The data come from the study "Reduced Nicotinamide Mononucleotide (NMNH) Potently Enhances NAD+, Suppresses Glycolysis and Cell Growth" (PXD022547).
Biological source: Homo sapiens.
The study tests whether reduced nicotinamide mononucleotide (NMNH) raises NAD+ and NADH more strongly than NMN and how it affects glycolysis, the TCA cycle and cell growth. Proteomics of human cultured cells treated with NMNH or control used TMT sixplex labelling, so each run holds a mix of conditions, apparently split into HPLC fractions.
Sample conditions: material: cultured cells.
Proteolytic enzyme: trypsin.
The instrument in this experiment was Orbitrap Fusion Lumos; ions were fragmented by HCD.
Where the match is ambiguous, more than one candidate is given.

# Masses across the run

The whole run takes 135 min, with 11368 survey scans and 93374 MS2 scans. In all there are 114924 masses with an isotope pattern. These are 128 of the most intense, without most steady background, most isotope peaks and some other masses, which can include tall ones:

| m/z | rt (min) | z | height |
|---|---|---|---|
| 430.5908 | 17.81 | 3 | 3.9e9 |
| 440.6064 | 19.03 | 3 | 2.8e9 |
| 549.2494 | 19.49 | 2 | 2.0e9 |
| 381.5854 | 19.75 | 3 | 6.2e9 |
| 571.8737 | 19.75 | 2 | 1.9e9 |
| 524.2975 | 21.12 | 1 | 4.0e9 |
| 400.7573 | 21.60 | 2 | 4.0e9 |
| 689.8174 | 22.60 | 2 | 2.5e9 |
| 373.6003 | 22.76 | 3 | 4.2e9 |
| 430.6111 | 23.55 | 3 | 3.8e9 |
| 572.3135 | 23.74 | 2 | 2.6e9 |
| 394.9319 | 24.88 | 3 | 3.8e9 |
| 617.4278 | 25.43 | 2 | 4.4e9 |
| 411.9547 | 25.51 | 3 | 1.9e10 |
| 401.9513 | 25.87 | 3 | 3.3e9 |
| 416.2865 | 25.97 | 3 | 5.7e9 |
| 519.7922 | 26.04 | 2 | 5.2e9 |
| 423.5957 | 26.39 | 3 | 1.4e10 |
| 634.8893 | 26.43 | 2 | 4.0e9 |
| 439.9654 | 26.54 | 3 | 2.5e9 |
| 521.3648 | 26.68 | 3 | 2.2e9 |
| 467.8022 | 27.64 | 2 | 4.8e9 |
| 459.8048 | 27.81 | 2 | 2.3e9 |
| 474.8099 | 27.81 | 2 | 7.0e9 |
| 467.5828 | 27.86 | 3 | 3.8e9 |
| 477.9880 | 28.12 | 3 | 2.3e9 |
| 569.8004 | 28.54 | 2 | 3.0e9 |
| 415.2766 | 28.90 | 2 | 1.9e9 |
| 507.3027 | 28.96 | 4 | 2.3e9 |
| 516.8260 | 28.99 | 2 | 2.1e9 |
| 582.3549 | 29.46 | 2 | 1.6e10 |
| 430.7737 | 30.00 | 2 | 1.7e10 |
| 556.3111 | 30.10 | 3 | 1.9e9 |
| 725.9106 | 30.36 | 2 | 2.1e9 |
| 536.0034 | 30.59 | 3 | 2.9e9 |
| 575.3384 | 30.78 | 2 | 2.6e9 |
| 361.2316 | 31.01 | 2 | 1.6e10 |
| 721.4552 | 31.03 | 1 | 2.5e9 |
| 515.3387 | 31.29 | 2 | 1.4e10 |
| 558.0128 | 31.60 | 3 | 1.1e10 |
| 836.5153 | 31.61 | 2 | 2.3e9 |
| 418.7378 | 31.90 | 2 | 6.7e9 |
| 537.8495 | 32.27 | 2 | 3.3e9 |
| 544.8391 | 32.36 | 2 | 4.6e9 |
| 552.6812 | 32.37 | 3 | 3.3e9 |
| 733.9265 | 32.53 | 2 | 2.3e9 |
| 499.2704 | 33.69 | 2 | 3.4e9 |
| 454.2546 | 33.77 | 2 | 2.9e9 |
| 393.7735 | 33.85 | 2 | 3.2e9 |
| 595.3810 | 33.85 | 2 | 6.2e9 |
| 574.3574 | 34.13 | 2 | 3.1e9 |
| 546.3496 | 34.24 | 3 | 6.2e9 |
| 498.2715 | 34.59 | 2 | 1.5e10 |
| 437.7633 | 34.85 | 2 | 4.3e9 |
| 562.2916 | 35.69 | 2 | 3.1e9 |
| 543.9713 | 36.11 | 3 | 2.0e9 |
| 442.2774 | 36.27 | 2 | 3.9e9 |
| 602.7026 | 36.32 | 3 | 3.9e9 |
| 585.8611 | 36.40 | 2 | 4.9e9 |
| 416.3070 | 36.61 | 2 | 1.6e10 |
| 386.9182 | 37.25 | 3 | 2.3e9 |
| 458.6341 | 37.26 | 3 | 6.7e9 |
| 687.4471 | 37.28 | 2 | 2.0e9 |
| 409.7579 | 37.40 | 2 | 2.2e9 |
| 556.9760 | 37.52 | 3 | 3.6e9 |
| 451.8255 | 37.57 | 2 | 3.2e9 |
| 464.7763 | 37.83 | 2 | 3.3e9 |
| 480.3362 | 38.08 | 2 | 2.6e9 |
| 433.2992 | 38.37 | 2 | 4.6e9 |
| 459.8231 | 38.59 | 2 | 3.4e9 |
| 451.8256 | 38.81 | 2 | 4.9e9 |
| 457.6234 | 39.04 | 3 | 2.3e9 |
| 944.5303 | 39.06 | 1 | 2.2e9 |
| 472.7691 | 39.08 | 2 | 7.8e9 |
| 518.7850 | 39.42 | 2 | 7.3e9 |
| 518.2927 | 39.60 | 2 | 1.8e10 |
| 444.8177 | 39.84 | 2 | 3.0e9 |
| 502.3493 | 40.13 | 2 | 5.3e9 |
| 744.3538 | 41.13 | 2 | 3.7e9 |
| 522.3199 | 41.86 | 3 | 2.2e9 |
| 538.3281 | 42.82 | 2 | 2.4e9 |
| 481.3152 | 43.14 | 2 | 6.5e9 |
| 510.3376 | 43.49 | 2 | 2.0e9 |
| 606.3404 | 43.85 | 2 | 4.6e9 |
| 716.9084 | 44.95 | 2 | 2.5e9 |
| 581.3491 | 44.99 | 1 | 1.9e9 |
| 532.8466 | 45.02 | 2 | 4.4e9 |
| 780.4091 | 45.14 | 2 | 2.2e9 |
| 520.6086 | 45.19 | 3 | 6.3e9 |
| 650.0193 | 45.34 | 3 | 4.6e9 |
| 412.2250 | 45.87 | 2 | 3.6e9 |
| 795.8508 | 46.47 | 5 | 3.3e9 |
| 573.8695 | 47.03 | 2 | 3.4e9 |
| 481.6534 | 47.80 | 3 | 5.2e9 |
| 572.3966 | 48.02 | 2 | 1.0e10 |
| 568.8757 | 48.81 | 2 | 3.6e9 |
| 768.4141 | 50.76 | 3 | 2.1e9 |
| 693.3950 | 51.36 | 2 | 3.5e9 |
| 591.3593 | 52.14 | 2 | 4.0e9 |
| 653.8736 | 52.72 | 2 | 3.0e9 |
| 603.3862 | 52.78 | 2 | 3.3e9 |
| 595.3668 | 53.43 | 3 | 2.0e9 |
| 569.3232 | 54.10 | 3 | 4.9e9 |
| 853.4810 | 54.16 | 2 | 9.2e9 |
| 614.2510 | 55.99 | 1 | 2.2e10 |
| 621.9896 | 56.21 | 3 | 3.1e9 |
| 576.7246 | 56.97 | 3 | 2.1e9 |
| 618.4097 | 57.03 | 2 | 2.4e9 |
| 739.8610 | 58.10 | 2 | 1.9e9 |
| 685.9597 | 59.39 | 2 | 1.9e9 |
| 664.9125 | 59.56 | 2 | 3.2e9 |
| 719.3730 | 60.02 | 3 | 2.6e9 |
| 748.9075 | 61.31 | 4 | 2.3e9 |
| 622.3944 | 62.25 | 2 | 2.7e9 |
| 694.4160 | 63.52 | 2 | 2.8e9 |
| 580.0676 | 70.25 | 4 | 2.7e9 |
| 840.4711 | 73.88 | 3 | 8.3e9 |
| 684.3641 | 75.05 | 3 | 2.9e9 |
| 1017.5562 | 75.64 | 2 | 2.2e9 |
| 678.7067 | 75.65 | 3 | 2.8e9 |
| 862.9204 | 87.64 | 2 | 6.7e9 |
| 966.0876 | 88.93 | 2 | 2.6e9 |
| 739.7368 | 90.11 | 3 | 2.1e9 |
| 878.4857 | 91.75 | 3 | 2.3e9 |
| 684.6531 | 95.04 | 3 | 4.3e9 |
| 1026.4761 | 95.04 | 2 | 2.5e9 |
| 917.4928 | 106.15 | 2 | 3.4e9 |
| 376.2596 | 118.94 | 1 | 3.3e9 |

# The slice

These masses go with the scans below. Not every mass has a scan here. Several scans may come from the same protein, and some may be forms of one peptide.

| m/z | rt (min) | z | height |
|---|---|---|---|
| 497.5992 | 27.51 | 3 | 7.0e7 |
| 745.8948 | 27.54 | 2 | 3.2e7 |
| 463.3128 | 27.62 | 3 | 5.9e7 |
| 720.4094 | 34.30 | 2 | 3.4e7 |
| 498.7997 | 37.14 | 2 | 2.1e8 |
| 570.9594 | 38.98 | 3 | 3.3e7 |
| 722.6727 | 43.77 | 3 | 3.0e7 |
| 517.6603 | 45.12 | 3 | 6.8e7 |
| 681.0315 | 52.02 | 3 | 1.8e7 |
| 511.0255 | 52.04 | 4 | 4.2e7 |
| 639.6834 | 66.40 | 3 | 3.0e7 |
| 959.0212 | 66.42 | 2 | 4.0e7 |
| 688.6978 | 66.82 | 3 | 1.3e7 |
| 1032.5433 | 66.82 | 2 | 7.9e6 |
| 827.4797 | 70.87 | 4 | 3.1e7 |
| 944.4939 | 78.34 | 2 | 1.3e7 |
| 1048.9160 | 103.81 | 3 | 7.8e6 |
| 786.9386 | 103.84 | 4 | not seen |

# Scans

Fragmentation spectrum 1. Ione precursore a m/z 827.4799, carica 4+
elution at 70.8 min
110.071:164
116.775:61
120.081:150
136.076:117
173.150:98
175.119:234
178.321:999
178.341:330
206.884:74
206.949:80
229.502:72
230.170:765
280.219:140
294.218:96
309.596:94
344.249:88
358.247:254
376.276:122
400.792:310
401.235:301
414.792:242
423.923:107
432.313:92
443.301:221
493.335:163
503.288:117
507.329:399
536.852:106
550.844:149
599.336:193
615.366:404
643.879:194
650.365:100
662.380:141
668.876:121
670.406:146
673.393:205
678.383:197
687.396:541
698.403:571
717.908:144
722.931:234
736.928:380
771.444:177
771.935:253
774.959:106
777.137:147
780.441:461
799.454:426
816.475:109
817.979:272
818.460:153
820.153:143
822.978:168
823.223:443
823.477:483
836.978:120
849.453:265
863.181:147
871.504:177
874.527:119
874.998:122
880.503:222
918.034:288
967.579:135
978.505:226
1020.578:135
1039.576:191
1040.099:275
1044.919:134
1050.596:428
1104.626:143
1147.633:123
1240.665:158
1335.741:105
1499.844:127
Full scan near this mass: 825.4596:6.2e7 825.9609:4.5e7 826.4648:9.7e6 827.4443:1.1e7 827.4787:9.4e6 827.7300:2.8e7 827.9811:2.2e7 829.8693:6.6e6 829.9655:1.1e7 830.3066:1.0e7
Candidates: {"(+229.16)-K(+229.16)QLGQSEGSVSLSLVK(+229.16)EQAFGGLTR": "99%"}
Source protein: RNA exonuclease 4 (REXO4, Q9GZR2)
Peak labels:
175.119  y1 +R
503.288  y5
650.365  y6 +F
849.453  y8 +QA
978.505  y9 +E
1335.741  y10 +K(+229.16)
717.908  y11++ +V
817.979  y13++ +SL
874.527  y14++ +L
918.034  y15++ +S
967.579  y16++ +V
1039.576  y18++ +GS
1147.633  y20++ +SE
294.218  b1++ +(+229.16)-K(+229.16)
358.247  b2++ +Q
414.792  b3++ +L
443.301  b4++ +G
507.329  b5++ +Q
550.844  b6++ +S
615.366  b7++ +E
643.879  b8++ +G
687.396  b9++ +S
736.928  b10++ +V
780.441  b11++ +S
836.978  b12++ +L
880.503  b13++ +S
777.137  b16+++ +LVK(+229.16)
820.153  b17+++ +E
1044.919  b24+++
678.383  b9-H2O++
771.444  b11-H2O++
771.935  b11-NH3++
871.504  b13-H2O++
822.978  precursor-H2O++++
823.223  precursor-NH3++++
120.081  imm(F)
230.170  tag ion
823.477  precursor-NH3++++ isotope

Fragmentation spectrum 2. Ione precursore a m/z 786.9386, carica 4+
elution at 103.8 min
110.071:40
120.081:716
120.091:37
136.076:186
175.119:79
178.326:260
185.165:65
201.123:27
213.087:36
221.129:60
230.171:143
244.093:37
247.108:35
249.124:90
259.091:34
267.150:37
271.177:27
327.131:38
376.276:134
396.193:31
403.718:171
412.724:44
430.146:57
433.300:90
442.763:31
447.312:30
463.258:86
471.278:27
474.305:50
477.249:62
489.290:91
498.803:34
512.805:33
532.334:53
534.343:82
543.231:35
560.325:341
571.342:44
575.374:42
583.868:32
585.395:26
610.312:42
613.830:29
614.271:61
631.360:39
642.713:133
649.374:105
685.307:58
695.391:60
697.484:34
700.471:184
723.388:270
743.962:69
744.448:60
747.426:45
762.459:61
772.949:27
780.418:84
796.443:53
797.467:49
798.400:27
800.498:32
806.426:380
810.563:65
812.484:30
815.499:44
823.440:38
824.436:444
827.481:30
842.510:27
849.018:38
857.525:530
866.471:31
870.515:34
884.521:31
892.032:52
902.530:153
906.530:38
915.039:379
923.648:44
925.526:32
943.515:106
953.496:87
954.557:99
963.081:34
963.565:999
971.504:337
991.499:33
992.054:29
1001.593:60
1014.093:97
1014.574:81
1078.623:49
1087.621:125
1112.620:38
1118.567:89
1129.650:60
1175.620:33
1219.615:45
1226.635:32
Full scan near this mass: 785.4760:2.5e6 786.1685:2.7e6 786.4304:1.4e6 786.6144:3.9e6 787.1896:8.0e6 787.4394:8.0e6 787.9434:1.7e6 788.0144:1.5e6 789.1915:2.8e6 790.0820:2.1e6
Candidates: {"(+229.16)-TGTAYTFFTPN(+0.98)NIK(+229.16)QVSDLISVLR": "90%", "(+229.16)-TGTAYTFFTPNN(+0.98)IK(+229.16)QVSDLISVLR": "5%"}
The fragments leave the site open.
Source protein: Probable ATP-dependent RNA helicase DDX5 (DDX5, P17844)
Peak labels (best match):
175.119  y1 +R
474.305  y4 +SVL
700.471  y6 +LI
815.499  y7 +D
902.530  y8 +S
1001.593  y9 +V
1129.650  y10 +Q
743.962  y11++ +K(+229.16)
800.498  y12++ +I
857.525  y13++ +N
915.039  y14++ +N(+0.98)
963.565  y15++ +P
642.713  y15+++
1014.093  y16++ +T
1087.621  y17++ +F
489.290  b3 +(+229.16)-TGT
560.325  b4 +A
723.388  b5 +Y
824.436  b6 +T
971.504  b7 +F
1118.567  b8 +F
1219.615  b9 +T
271.177  y2-NH3
884.521  y8-H2O
442.763  y8-H2O++
849.018  y13-NH3++
906.530  y14-NH3++
954.557  y15-H2O++
1078.623  y17-H2O++
471.278  b3-H2O
806.426  b6-H2O
953.496  b7-H2O
695.391  a5
796.443  a6
943.515  a7
201.123  internal-IS
213.087  internal-PN(+0.98)
221.129  internal-TF-CO
249.124  internal-TF
327.131  internal-PN(+0.98)N
396.193  internal-TFF
585.395  internal-NIK(+229.16)
797.467  internal-PN(+0.98)NIK(+229.16)
925.526  internal-PN(+0.98)NIK(+229.16)Q
120.081  imm(F)
136.076  imm(Y)
230.171  tag ion

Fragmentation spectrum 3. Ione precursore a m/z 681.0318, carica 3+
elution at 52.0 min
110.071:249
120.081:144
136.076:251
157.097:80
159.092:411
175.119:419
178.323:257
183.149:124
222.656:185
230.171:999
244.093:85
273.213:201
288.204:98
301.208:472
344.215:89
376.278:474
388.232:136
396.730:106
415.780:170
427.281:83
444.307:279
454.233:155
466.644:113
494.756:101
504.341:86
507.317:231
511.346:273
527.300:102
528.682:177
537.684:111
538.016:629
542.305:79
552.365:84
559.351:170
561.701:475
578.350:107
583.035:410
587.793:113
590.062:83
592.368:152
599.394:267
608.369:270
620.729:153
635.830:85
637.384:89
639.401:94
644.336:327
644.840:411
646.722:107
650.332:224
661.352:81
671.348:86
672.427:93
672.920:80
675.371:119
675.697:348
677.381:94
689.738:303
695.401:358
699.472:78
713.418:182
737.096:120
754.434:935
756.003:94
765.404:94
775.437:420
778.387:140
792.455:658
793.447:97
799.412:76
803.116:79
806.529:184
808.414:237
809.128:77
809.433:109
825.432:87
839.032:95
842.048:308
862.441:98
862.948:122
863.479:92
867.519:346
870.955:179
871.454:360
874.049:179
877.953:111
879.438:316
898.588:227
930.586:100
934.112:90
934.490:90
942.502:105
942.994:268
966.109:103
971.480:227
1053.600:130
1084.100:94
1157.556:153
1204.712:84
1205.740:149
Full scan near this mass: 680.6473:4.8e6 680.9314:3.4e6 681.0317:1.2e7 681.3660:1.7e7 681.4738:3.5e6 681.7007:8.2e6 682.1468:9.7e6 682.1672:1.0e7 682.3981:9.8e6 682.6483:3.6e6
Candidates: {"(+229.16)-APIQDIWYHEDRIR": "99%"}
Source protein: Small ribosomal subunit protein mS23 (MRPS23, Q9Y3D9)
Peak labels:
175.119  y1 +R
288.204  y2 +I
444.307  y3 +R
222.656  y3++
825.432  y6 +HED
494.756  y7++ +Y
587.793  y8++ +W
644.336  y9++ +I
870.955  y13++
301.208  b1 +(+229.16)-A
511.346  b3 +PI
639.401  b4 +Q
754.434  b5 +D
867.519  b6 +I
1053.600  b7 +W
427.281  y3-NH3
542.305  y4-NH3
671.348  y5-NH3
808.414  y6-NH3
971.480  y7-NH3
1157.556  y8-NH3
635.830  y9-NH3++
862.441  y13-NH3++
273.213  a1
454.233  internal-PIQD
110.071  imm(H)
136.076  imm(Y)
159.092  imm(W)
230.171  tag ion
644.840  y9++ isotope
862.948  y13-NH3++ isotope
871.454  y13++ isotope

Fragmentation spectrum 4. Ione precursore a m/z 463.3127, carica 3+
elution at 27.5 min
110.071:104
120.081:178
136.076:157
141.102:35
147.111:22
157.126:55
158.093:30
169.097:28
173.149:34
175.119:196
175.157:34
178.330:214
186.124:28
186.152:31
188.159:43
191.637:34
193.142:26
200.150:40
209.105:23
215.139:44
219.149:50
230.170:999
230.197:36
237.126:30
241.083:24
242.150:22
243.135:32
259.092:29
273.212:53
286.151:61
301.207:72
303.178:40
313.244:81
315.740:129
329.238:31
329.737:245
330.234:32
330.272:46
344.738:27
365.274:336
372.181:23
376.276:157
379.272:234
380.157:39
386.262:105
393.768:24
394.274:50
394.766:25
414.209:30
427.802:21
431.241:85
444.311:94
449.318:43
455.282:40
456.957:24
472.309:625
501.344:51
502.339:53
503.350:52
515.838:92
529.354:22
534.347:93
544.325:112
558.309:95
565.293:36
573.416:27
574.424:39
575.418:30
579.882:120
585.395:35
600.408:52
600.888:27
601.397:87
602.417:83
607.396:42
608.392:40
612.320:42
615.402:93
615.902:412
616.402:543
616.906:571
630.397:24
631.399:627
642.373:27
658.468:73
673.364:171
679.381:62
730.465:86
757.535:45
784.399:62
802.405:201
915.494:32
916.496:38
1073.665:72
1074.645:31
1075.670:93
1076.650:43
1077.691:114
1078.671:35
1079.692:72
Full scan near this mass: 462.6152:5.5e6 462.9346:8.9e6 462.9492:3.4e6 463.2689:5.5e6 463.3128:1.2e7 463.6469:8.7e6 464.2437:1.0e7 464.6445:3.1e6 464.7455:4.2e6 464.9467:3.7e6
Candidates: {"(+229.16)-AK(+229.16)VPASK(+229.16)": "90%"}
Source protein: RNA exonuclease 4 (REXO4, Q9GZR2)
Peak labels:
376.276  y1 +K(+229.16)
534.347  y3 +AS
631.399  y4 +P
730.465  y5 +V
301.207  b1 +(+229.16)-A
658.468  b2 +K(+229.16)
329.737  b2++
757.535  b3 +V
379.272  b3++
427.802  b4++ +P
273.212  a1
230.170  tag ion

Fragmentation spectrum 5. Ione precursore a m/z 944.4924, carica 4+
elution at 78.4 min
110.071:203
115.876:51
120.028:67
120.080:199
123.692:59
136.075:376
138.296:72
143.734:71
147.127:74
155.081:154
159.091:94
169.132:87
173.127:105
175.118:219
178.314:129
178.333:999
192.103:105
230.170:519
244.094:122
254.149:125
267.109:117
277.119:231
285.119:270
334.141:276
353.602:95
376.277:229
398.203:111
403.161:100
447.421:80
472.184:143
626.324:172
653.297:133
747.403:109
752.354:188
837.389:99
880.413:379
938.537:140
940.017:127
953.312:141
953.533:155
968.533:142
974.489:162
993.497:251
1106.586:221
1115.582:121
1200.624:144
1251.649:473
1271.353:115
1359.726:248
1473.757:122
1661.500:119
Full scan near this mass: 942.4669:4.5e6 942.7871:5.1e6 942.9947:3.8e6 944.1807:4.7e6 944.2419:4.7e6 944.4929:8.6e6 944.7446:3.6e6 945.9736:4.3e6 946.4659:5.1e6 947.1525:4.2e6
Candidates: unidentified

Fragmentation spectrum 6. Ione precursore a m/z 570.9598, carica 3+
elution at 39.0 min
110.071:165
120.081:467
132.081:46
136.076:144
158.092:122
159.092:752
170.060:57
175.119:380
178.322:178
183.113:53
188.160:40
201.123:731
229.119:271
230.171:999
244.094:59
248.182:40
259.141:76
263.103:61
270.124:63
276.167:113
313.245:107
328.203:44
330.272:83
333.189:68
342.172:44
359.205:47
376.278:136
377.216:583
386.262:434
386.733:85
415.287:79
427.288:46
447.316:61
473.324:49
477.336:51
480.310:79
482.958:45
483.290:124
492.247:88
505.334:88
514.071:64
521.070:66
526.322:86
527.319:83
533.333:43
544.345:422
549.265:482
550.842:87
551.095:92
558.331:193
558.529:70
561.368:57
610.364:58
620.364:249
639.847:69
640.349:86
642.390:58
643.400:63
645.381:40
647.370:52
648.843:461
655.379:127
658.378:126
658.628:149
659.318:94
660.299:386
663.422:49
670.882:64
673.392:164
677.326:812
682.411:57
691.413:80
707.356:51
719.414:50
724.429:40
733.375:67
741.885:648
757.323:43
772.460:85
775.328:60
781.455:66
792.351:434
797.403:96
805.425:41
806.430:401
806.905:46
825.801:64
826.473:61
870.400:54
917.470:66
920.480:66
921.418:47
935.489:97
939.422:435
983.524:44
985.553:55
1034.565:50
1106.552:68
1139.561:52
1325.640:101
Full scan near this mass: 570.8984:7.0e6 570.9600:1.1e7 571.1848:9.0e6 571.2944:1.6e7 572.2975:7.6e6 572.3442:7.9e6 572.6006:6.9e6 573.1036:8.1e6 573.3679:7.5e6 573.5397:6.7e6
Candidates: {"VEWK(+229.16)FDQGDTTR": "99%"}
Source protein: Junctional adhesion molecule A (F11R, Q9Y624)
Peak labels:
175.119  y1 +R
276.167  y2 +T
377.216  y3 +T
492.247  y4 +D
549.265  y5 +G
677.326  y6 +Q
792.351  y7 +D
939.422  y8 +F
648.843  y9++ +K(+229.16)
741.885  y10++ +W
229.119  b2 +VE
772.460  b4 +WK(+229.16)
386.733  b4++
1034.565  b6 +FD
158.092  y1-NH3
259.141  y2-NH3
359.205  y3-H2O
659.318  y6-H2O
660.299  y6-NH3
775.328  y7-NH3
921.418  y8-H2O
733.375  y10-NH3++
797.403  y11-H2O++
201.123  a2
244.094  internal-DQ
263.103  internal-FD
505.334  internal-K(+229.16)F
544.345  internal-WK(+229.16)
620.364  internal-K(+229.16)FD
655.379  internal-EWK(+229.16)-H2O
673.392  internal-EWK(+229.16)
691.413  internal-WK(+229.16)F
120.081  imm(F)
159.092  imm(W)
230.171  tag ion

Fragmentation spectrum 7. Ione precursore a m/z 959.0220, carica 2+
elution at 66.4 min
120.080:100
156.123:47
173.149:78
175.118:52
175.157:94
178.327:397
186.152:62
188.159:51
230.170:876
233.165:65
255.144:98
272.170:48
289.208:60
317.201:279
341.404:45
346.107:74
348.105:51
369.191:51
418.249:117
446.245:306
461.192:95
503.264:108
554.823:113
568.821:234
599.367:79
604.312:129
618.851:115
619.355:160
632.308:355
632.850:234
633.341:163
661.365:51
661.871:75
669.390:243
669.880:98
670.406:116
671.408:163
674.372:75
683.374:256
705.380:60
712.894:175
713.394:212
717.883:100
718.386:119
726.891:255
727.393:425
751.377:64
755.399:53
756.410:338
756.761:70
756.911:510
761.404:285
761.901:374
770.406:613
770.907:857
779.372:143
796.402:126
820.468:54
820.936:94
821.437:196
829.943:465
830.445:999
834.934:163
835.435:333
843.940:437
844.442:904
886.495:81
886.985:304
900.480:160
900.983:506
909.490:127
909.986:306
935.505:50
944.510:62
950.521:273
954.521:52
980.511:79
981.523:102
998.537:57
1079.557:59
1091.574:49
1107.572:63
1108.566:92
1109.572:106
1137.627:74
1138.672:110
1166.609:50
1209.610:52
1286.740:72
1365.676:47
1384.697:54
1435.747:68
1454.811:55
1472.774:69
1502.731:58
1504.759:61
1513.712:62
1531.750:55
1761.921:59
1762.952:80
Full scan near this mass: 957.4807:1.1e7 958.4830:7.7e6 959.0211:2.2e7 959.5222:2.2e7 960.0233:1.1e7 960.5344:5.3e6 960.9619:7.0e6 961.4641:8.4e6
Candidates: {"(+229.16)-SEGEFK(+229.16)QTSSFLV": "99%"}
Source protein: Junctional adhesion molecule A (F11R, Q9Y624)
Peak labels:
1138.672  y8
317.201  b1 +(+229.16)-S
446.245  b2 +E
503.264  b3 +G
632.308  b4 +E
779.372  b5 +F
568.821  b6++ +K(+229.16)
632.850  b7++ +Q
683.374  b8++ +T
726.891  b9++ +S
770.406  b10++ +S
843.940  b11++ +F
900.480  b12++ +L
727.393  y11-H2O++
674.372  b8-H2O++
1435.747  b9-NH3
717.883  b9-H2O++
761.404  b10-H2O++
761.901  b10-NH3++
834.934  b11-H2O++
835.435  b11-NH3++
289.208  a1
418.249  a2
604.312  a4
751.377  a5
120.080  imm(F)
230.170  tag ion
718.386  b9-H2O++ isotope
770.907  b10++ isotope

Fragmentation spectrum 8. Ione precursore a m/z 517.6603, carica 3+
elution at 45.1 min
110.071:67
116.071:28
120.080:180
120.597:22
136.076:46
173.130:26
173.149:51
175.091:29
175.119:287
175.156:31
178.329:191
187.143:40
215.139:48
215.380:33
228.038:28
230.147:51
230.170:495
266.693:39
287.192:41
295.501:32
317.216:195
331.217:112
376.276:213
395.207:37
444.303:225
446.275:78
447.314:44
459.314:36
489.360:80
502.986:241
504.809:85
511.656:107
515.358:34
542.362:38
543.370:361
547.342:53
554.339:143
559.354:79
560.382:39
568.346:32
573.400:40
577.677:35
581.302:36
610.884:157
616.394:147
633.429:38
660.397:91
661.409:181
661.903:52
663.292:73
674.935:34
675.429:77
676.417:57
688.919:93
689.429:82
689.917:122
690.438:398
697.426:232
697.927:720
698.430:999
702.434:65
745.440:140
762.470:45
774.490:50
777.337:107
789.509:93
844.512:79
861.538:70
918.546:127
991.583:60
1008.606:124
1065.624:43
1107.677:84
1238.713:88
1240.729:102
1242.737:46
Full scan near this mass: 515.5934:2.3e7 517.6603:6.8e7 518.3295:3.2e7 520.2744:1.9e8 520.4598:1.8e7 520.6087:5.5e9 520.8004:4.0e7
Candidates: {"(+229.16)-TIVFVETK(+229.16)R": "99%"}
Source protein: Probable ATP-dependent RNA helicase DDX5 (DDX5, P17844)
Peak labels:
175.119  y1 +R
266.693  y2++ +K(+229.16)
633.429  y3 +T
317.216  y3++
762.470  y4 +E
861.538  y5 +V
1008.606  y6 +F
504.809  y6++
1107.677  y7 +V
554.339  y7++
610.884  y8++ +I
331.217  b1 +(+229.16)-T
444.303  b2 +I
543.370  b3 +V
690.438  b4 +F
789.509  b5 +V
918.546  b6 +E
515.358  y2-NH3
616.394  y3-NH3
745.440  y4-NH3
844.512  y5-NH3
991.583  y6-NH3
511.656  precursor-H2O+++
120.080  imm(F)
230.170  tag ion

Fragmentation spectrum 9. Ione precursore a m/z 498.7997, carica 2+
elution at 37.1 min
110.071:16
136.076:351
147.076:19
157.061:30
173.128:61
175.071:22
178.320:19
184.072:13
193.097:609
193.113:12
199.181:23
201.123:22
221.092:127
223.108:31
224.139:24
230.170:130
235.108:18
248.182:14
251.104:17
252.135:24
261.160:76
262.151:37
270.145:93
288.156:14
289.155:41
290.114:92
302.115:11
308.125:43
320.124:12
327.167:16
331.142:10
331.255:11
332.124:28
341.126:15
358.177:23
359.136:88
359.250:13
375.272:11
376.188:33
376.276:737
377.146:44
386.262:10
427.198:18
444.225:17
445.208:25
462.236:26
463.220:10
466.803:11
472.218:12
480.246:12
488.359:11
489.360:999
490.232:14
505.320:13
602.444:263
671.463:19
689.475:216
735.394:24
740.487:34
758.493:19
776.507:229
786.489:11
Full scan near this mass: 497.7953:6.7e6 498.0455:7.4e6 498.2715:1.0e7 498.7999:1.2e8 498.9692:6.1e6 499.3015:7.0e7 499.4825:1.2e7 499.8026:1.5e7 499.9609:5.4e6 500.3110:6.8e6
Candidates: {"GYSSLLK(+229.16)": "98%"}
Source protein: Probable ATP-dependent RNA helicase DDX5 (DDX5, P17844)
Peak labels:
376.276  y1 +K(+229.16)
489.360  y2 +L
602.444  y3 +L
689.475  y4 +S
776.507  y5 +S
221.092  b2 +GY
308.125  b3 +S
359.250  y1-NH3
671.463  y4-H2O
758.493  y5-H2O
290.114  b3-H2O
377.146  b4-H2O
490.232  b5-H2O
193.097  a2
147.076  internal-SS-CO
157.061  internal-SS-H2O
173.128  internal-SL-CO
175.071  internal-SS
201.123  internal-SL
223.108  internal-YS-CO
251.104  internal-YS
270.145  internal-SSL-H2O
288.156  internal-SSL
136.076  imm(Y)
230.170  tag ion

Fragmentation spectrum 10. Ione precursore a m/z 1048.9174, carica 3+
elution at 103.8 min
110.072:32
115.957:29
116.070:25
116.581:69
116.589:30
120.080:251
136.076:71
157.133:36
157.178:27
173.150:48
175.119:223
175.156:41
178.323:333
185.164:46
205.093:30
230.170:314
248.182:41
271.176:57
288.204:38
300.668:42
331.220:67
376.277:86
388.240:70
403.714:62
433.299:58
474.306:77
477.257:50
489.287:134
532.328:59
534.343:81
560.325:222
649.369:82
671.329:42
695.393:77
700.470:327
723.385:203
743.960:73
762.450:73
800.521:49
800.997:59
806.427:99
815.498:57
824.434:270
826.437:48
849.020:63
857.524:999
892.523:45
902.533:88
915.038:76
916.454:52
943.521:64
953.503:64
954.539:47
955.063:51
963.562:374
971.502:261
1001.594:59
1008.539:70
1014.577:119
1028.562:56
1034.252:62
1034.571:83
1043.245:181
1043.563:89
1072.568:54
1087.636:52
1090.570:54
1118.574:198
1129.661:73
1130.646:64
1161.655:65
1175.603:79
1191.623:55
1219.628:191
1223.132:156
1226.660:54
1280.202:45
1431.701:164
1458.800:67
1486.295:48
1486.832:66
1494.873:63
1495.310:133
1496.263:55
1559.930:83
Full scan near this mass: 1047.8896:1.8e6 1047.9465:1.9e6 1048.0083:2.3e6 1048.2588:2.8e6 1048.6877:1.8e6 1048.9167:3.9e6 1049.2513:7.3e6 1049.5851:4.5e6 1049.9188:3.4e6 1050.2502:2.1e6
The same neutral mass as scan 2, in a different charge state and at about the same time. Recurring here: that scan's y8, y9, y10, y11++, y13++, y14++, y15++ and y17++.
Candidates: {"(+229.16)-TGTAYTFFTPN(+0.98)NIK(+229.16)QVSDLISVLR": "95%"}
Source protein: Probable ATP-dependent RNA helicase DDX5 (DDX5, P17844)
Peak labels:
175.119  y1 +R
288.204  y2 +L
474.306  y4 +SV
700.470  y6 +LI
815.498  y7 +D
902.533  y8 +S
1001.594  y9 +V
1129.661  y10 +Q
743.960  y11++ +K(+229.16)
857.524  y13++ +NI
915.038  y14++ +N(+0.98)
963.562  y15++ +P
1087.636  y17++ +FT
331.220  b1 +(+229.16)-T
388.240  b2 +G
489.287  b3 +T
560.325  b4 +A
723.385  b5 +Y
824.434  b6 +T
971.502  b7 +F
1118.574  b8 +F
1219.628  b9 +T
1431.701  b11 +PN(+0.98)
1008.539  b14++ +NIK(+229.16)
1072.568  b15++ +Q
1223.132  b18++ +VSD
271.176  y2-NH3
849.020  y13-NH3++
955.063  y15-NH3++
806.427  b6-H2O
953.503  b7-H2O
532.328  a4
695.393  a5
1090.570  a8
1191.623  a9
1043.245  precursor-NH3+++
120.080  imm(F)
136.076  imm(Y)
230.170  tag ion

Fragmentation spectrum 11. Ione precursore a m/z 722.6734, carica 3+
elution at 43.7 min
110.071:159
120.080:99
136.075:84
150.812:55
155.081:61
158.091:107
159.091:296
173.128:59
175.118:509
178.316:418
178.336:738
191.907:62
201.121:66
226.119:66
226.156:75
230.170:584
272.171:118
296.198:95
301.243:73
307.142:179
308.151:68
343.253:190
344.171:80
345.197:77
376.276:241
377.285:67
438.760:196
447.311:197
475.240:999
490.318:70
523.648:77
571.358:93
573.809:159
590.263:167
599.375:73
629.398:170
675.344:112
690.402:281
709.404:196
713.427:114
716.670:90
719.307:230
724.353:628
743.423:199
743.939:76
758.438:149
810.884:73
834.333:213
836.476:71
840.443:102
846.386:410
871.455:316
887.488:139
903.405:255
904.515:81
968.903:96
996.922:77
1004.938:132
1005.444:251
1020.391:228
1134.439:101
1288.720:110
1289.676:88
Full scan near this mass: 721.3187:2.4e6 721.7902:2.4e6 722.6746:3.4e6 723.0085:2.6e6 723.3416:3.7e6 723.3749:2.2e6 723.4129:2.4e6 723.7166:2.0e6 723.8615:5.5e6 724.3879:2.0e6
Candidates: {"(+229.16)-IFREEQNGEDEDGGWR": "99%"}
Source protein: GRB10-interacting GYF protein 2 (GIGYF2, Q6Y7W6)
Peak labels:
175.118  y1 +R
475.240  y4 +GGW
590.263  y5 +D
719.307  y6 +E
834.333  y7 +D
1020.391  y9 +GE
1134.439  y10 +N
343.253  b1 +(+229.16)-I
490.318  b2 +F
904.515  b5 +REE
573.809  b7++ +QN
724.353  b10++ +GED
846.386  b12++ +ED
903.405  b14++ +GG
158.091  y1-NH3
344.171  y2-NH3
629.398  b3-NH3
758.438  b4-NH3
887.488  b5-NH3
716.670  precursor-H2O+++
120.080  imm(F)
159.091  imm(W)
230.170  tag ion

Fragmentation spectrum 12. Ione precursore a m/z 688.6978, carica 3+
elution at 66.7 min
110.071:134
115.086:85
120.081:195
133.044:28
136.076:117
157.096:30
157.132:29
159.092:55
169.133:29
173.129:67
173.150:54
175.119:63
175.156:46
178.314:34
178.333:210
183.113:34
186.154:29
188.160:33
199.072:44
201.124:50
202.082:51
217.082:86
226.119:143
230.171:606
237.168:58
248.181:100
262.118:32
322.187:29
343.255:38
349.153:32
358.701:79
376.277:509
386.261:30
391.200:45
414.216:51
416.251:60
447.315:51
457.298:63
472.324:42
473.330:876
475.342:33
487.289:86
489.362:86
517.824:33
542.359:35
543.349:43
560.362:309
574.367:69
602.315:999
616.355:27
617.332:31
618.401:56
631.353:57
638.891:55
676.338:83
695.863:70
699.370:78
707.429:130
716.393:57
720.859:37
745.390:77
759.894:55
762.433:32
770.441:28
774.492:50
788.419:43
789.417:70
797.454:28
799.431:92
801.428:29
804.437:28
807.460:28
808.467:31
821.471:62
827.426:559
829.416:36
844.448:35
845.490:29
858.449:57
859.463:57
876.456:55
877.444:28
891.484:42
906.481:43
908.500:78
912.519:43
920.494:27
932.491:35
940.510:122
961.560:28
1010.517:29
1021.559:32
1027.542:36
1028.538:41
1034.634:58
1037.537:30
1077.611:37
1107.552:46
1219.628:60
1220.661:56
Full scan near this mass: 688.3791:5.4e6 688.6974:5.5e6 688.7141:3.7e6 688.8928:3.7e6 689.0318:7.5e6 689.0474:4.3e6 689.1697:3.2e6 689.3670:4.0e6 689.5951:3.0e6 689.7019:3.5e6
Candidates: {"(+229.16)-WADPQISESNFSPK(+229.16)": "99%"}
Source protein: ADP-ribose pyrophosphatase, mitochondrial (NUDT9, Q9BW91)
Peak labels:
376.277  y1 +K(+229.16)
473.330  y2 +P
237.168  y2++
560.362  y3 +S
707.429  y4 +F
821.471  y5 +N
908.500  y6 +S
1037.537  y7 +E
416.251  b1 +(+229.16)-W
487.289  b2 +A
602.315  b3 +D
699.370  b4 +P
827.426  b5 +Q
940.510  b6 +I
1027.542  b7 +S
891.484  y6-NH3
1107.552  y8-NH3
1010.517  b7-NH3
799.431  a5
912.519  a6
173.129  internal-IS-CO
183.113  internal-IS-H2O
199.072  internal-SE-H2O
201.124  internal-IS
202.082  internal-SN
217.082  internal-SE
226.119  internal-PQ
262.118  internal-NF
349.153  internal-SNF
120.081  imm(F)
159.092  imm(W)
230.171  tag ion
1028.538  b7 isotope

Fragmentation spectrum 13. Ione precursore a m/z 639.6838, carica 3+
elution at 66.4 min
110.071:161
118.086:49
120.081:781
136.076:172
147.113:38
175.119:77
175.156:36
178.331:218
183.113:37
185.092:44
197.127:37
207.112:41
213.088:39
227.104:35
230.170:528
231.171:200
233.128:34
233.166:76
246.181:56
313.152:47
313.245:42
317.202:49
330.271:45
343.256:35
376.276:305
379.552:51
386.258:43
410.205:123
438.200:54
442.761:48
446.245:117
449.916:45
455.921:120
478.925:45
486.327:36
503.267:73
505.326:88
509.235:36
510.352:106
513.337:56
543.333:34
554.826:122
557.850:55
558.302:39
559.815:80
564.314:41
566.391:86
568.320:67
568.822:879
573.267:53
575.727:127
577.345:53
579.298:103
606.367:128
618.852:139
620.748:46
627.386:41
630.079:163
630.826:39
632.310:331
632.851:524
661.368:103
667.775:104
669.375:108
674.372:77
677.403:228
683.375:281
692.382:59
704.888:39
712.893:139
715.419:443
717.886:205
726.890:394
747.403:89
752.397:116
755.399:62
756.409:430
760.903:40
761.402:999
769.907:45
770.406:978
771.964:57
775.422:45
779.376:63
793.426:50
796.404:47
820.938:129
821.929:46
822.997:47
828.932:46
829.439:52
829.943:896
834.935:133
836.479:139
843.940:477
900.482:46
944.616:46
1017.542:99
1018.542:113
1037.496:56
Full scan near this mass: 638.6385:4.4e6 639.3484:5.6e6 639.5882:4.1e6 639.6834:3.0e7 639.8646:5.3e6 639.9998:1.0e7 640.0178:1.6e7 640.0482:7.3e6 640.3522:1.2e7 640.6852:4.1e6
Same neutral mass as scan 7, in a different charge state and at about the same time. The peaks in common include scan 7's b5, b6++, b7++, b8++, b9++, b10++, b11++ and b12++.
Candidates: {"(+229.16)-SEGEFK(+229.16)QTSSFLV": "99%"}
Source protein: Junctional adhesion molecule A (F11R, Q9Y624)
Peak labels:
118.086  y1 +V
231.171  y2 +L
317.202  b1 +(+229.16)-S
446.245  b2 +E
503.267  b3 +G
632.310  b4 +E
779.376  b5 +F
568.822  b6++ +K(+229.16)
632.851  b7++ +Q
683.375  b8++ +T
726.890  b9++ +S
770.406  b10++ +S
843.940  b11++ +F
900.482  b12++ +L
559.815  b6-H2O++
674.372  b8-H2O++
717.886  b9-H2O++
761.402  b10-H2O++
834.935  b11-H2O++
486.327  internal-K(+229.16)Q
120.081  imm(F)
230.170  tag ion

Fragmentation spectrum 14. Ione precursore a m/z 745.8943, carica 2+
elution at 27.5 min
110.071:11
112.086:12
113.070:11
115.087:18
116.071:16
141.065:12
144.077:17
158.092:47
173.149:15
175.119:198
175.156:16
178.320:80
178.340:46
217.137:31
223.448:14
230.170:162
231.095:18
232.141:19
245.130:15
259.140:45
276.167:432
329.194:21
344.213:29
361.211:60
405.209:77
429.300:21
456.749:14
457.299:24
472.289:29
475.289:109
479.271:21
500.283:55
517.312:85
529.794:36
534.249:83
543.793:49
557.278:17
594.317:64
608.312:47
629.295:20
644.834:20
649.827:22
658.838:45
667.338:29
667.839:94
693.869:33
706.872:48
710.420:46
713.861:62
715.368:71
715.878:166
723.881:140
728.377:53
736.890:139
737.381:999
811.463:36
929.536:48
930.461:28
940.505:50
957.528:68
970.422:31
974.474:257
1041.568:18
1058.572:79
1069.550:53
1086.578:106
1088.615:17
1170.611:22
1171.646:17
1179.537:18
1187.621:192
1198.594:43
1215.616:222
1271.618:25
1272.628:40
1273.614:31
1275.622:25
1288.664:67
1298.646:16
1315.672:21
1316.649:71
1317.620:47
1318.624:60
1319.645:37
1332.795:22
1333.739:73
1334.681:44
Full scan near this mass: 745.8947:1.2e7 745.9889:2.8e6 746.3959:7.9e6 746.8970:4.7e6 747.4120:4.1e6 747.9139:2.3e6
Candidates: {"(+229.16)-MRPLTEEETR": "99%"}
Source protein: 60S ribosome subunit biogenesis protein NIP7 homolog (NIP7, Q9Y221)
Peak labels:
175.119  y1 +R
276.167  y2 +T
405.209  y3 +E
534.249  y4 +E
974.474  y8
361.211  b1 +(+229.16)-M
517.312  b2 +R
957.528  b6
479.271  b6++
1086.578  b7 +E
543.793  b7++
1215.616  b8 +E
608.312  b8++
1316.649  b9 +T
658.838  b9++
158.092  y1-NH3
259.140  y2-NH3
557.278  y9-NH3++
500.283  b2-NH3
710.420  b4-NH3
811.463  b5-NH3
940.505  b6-NH3
1069.550  b7-NH3
1198.594  b8-NH3
1298.646  b9-H2O
649.827  b9-H2O++
929.536  a6
1187.621  a8
1288.664  a9
736.890  precursor-H2O++
737.381  precursor-NH3++
231.095  internal-TE
112.086  imm(R-NH3)
230.170  tag ion

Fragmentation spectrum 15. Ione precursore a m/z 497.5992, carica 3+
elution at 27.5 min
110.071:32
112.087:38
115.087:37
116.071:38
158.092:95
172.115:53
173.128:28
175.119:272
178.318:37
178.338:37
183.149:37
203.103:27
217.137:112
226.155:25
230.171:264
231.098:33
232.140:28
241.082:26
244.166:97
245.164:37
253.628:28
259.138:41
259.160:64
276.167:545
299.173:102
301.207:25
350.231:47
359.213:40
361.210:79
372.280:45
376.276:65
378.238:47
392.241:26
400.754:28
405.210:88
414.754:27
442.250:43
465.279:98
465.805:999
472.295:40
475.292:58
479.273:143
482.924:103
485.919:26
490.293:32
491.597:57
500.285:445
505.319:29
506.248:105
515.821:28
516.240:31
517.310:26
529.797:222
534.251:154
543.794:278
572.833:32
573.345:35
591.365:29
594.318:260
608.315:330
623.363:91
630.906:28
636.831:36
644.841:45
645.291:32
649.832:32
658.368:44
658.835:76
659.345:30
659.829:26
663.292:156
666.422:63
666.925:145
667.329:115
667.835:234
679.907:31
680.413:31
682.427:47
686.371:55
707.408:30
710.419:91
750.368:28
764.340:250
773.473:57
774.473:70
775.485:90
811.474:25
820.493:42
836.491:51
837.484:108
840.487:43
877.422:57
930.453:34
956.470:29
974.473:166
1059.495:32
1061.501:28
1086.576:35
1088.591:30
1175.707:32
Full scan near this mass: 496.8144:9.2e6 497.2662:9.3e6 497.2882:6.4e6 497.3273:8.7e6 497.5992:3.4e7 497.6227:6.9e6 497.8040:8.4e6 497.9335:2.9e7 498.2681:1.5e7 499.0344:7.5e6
Same neutral mass as scan 14, at another charge and at about the same time. Shared peaks include that scan's b7++, b8++, b9++, y1, y2, y3, y4 and y8.
Candidates: {"(+229.16)-MRPLTEEETR": "99%"}
Source protein: 60S ribosome subunit biogenesis protein NIP7 homolog (NIP7, Q9Y221)
Peak labels:
175.119  y1 +R
276.167  y2 +T
405.210  y3 +E
534.251  y4 +E
663.292  y5 +E
764.340  y6 +T
877.422  y7 +L
974.473  y8 +P
361.210  b1 +(+229.16)-M
517.310  b2 +R
259.160  b2++
414.754  b5++ +PLT
479.273  b6++ +E
1086.576  b7 +E
543.794  b7++
608.315  b8++ +E
658.835  b9++ +T
158.092  y1-NH3
259.138  y2-NH3
516.240  y4-H2O
645.291  y5-H2O
956.470  y8-H2O
500.285  b2-NH3
299.173  b3-NH3++
710.419  b4-NH3
811.474  b5-NH3
649.832  b9-H2O++
491.597  precursor-H2O+++
203.103  internal-TE-CO
231.098  internal-TE
112.087  imm(R-NH3)
230.171  tag ion

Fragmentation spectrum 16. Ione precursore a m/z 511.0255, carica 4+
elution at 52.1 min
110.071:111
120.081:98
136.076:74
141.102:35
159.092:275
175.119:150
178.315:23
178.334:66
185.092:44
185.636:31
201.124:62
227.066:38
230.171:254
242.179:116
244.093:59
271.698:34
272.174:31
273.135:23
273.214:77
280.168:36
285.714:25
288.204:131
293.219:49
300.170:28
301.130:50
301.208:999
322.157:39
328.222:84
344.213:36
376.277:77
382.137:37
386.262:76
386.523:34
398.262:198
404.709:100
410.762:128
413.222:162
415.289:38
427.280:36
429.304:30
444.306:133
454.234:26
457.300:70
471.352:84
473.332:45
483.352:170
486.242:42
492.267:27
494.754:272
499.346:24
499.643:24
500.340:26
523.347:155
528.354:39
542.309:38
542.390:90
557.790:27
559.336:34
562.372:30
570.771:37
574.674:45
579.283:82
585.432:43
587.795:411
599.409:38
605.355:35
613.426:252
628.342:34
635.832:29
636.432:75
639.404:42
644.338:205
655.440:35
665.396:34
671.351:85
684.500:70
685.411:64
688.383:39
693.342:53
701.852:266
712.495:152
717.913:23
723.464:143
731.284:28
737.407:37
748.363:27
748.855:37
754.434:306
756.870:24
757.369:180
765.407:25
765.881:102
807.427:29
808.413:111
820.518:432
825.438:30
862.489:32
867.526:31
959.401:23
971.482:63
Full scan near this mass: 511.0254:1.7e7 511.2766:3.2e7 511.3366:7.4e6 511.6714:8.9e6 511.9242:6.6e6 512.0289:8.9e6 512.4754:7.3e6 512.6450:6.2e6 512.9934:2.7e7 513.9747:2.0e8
The same neutral mass as scan 3, in a different charge state and at about the same time. The peaks in common include scan 3's b6, y1, y2, y3, y6, y7++, y8++ and y9++.
Candidates: {"(+229.16)-APIQDIWYHEDRIR": "99%"}
Source protein: Small ribosomal subunit protein mS23 (MRPS23, Q9Y3D9)
Peak labels:
175.119  y1 +R
288.204  y2 +I
444.306  y3 +R
559.336  y4 +D
280.168  y4++
688.383  y5 +E
825.438  y6 +H
413.222  y6++
494.754  y7++ +Y
587.795  y8++ +W
644.338  y9++ +I
701.852  y10++ +D
765.881  y11++ +Q
301.208  b1 +(+229.16)-A
398.262  b2 +P
639.404  b4 +IQ
754.434  b5 +D
867.526  b6 +I
427.280  y3-NH3
542.309  y4-NH3
671.351  y5-NH3
807.427  y6-H2O
808.413  y6-NH3
404.709  y6-NH3++
971.482  y7-NH3
486.242  y7-NH3++
579.283  y8-NH3++
693.342  y10-NH3++
756.870  y11-H2O++
757.369  y11-NH3++
737.407  b5-NH3
273.214  a1
483.352  a3
244.093  internal-QD
273.135  internal-YH-CO
300.170  internal-IW
301.130  internal-YH
382.137  internal-HED
454.234  internal-PIQD
110.071  imm(H)
136.076  imm(Y)
159.092  imm(W)
230.171  tag ion

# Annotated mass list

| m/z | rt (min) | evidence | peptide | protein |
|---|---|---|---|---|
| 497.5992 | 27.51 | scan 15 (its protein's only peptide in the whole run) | (+229.16)-MRPLTEEETR | NIP7 (rests on one peptide) |
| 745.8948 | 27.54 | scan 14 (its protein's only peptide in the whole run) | (+229.16)-MRPLTEEETR | NIP7 (rests on one peptide) |
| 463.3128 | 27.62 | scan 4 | (+229.16)-AK(+229.16)VPASK(+229.16) | REXO4 |
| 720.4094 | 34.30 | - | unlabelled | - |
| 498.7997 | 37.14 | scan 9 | GYSSLLK(+229.16) | DDX5 |
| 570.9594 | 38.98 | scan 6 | VEWK(+229.16)FDQGDTTR | F11R |
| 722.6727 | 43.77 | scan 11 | (+229.16)-IFREEQNGEDEDGGWR | GIGYF2 |
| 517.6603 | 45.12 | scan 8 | (+229.16)-TIVFVETK(+229.16)R | DDX5 |
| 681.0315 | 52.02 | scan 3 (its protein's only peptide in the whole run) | (+229.16)-APIQDIWYHEDRIR | MRPS23 (rests on one peptide) |
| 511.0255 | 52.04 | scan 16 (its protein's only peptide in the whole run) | (+229.16)-APIQDIWYHEDRIR | MRPS23 (rests on one peptide) |
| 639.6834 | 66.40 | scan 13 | (+229.16)-SEGEFK(+229.16)QTSSFLV | F11R |
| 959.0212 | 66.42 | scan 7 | (+229.16)-SEGEFK(+229.16)QTSSFLV | F11R |
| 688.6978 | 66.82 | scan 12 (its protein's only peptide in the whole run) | (+229.16)-WADPQISESNFSPK(+229.16) | NUDT9 (rests on one peptide) |
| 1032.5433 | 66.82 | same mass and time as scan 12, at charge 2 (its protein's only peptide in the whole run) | (+229.16)-WADPQISESNFSPK(+229.16) | NUDT9 (rests on one peptide) |
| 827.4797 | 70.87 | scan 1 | (+229.16)-K(+229.16)QLGQSEGSVSLSLVK(+229.16)EQAFGGLTR | REXO4 |
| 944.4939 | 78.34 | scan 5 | unlabelled | - |
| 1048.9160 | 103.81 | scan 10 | (+229.16)-TGTAYTFFTPN(+0.98)NIK(+229.16)QVSDLISVLR | DDX5 |
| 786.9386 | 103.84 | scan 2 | (+229.16)-TGTAYTFFTPN(+0.98)NIK(+229.16)QVSDLISVLR (site uncertain) | DDX5 |

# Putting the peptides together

- Scans 1 and 4: 2 peptides of RNA exonuclease 4 (REXO4, Q9GZR2). These scans cover residues 4-10 and 218-242 of its 422 residues.
- Scans 2, 8, 9 and 10: 3 peptides of Probable ATP-dependent RNA helicase DDX5 (DDX5, P17844). These scans cover residues 344-352, 438-461 and 517-523 of its 614 residues.
- Scans 6, 7 and 13: 2 peptides of Junctional adhesion molecule A (F11R, Q9Y624). These scans cover residues 60-71 and 287-299 of its 299 residues.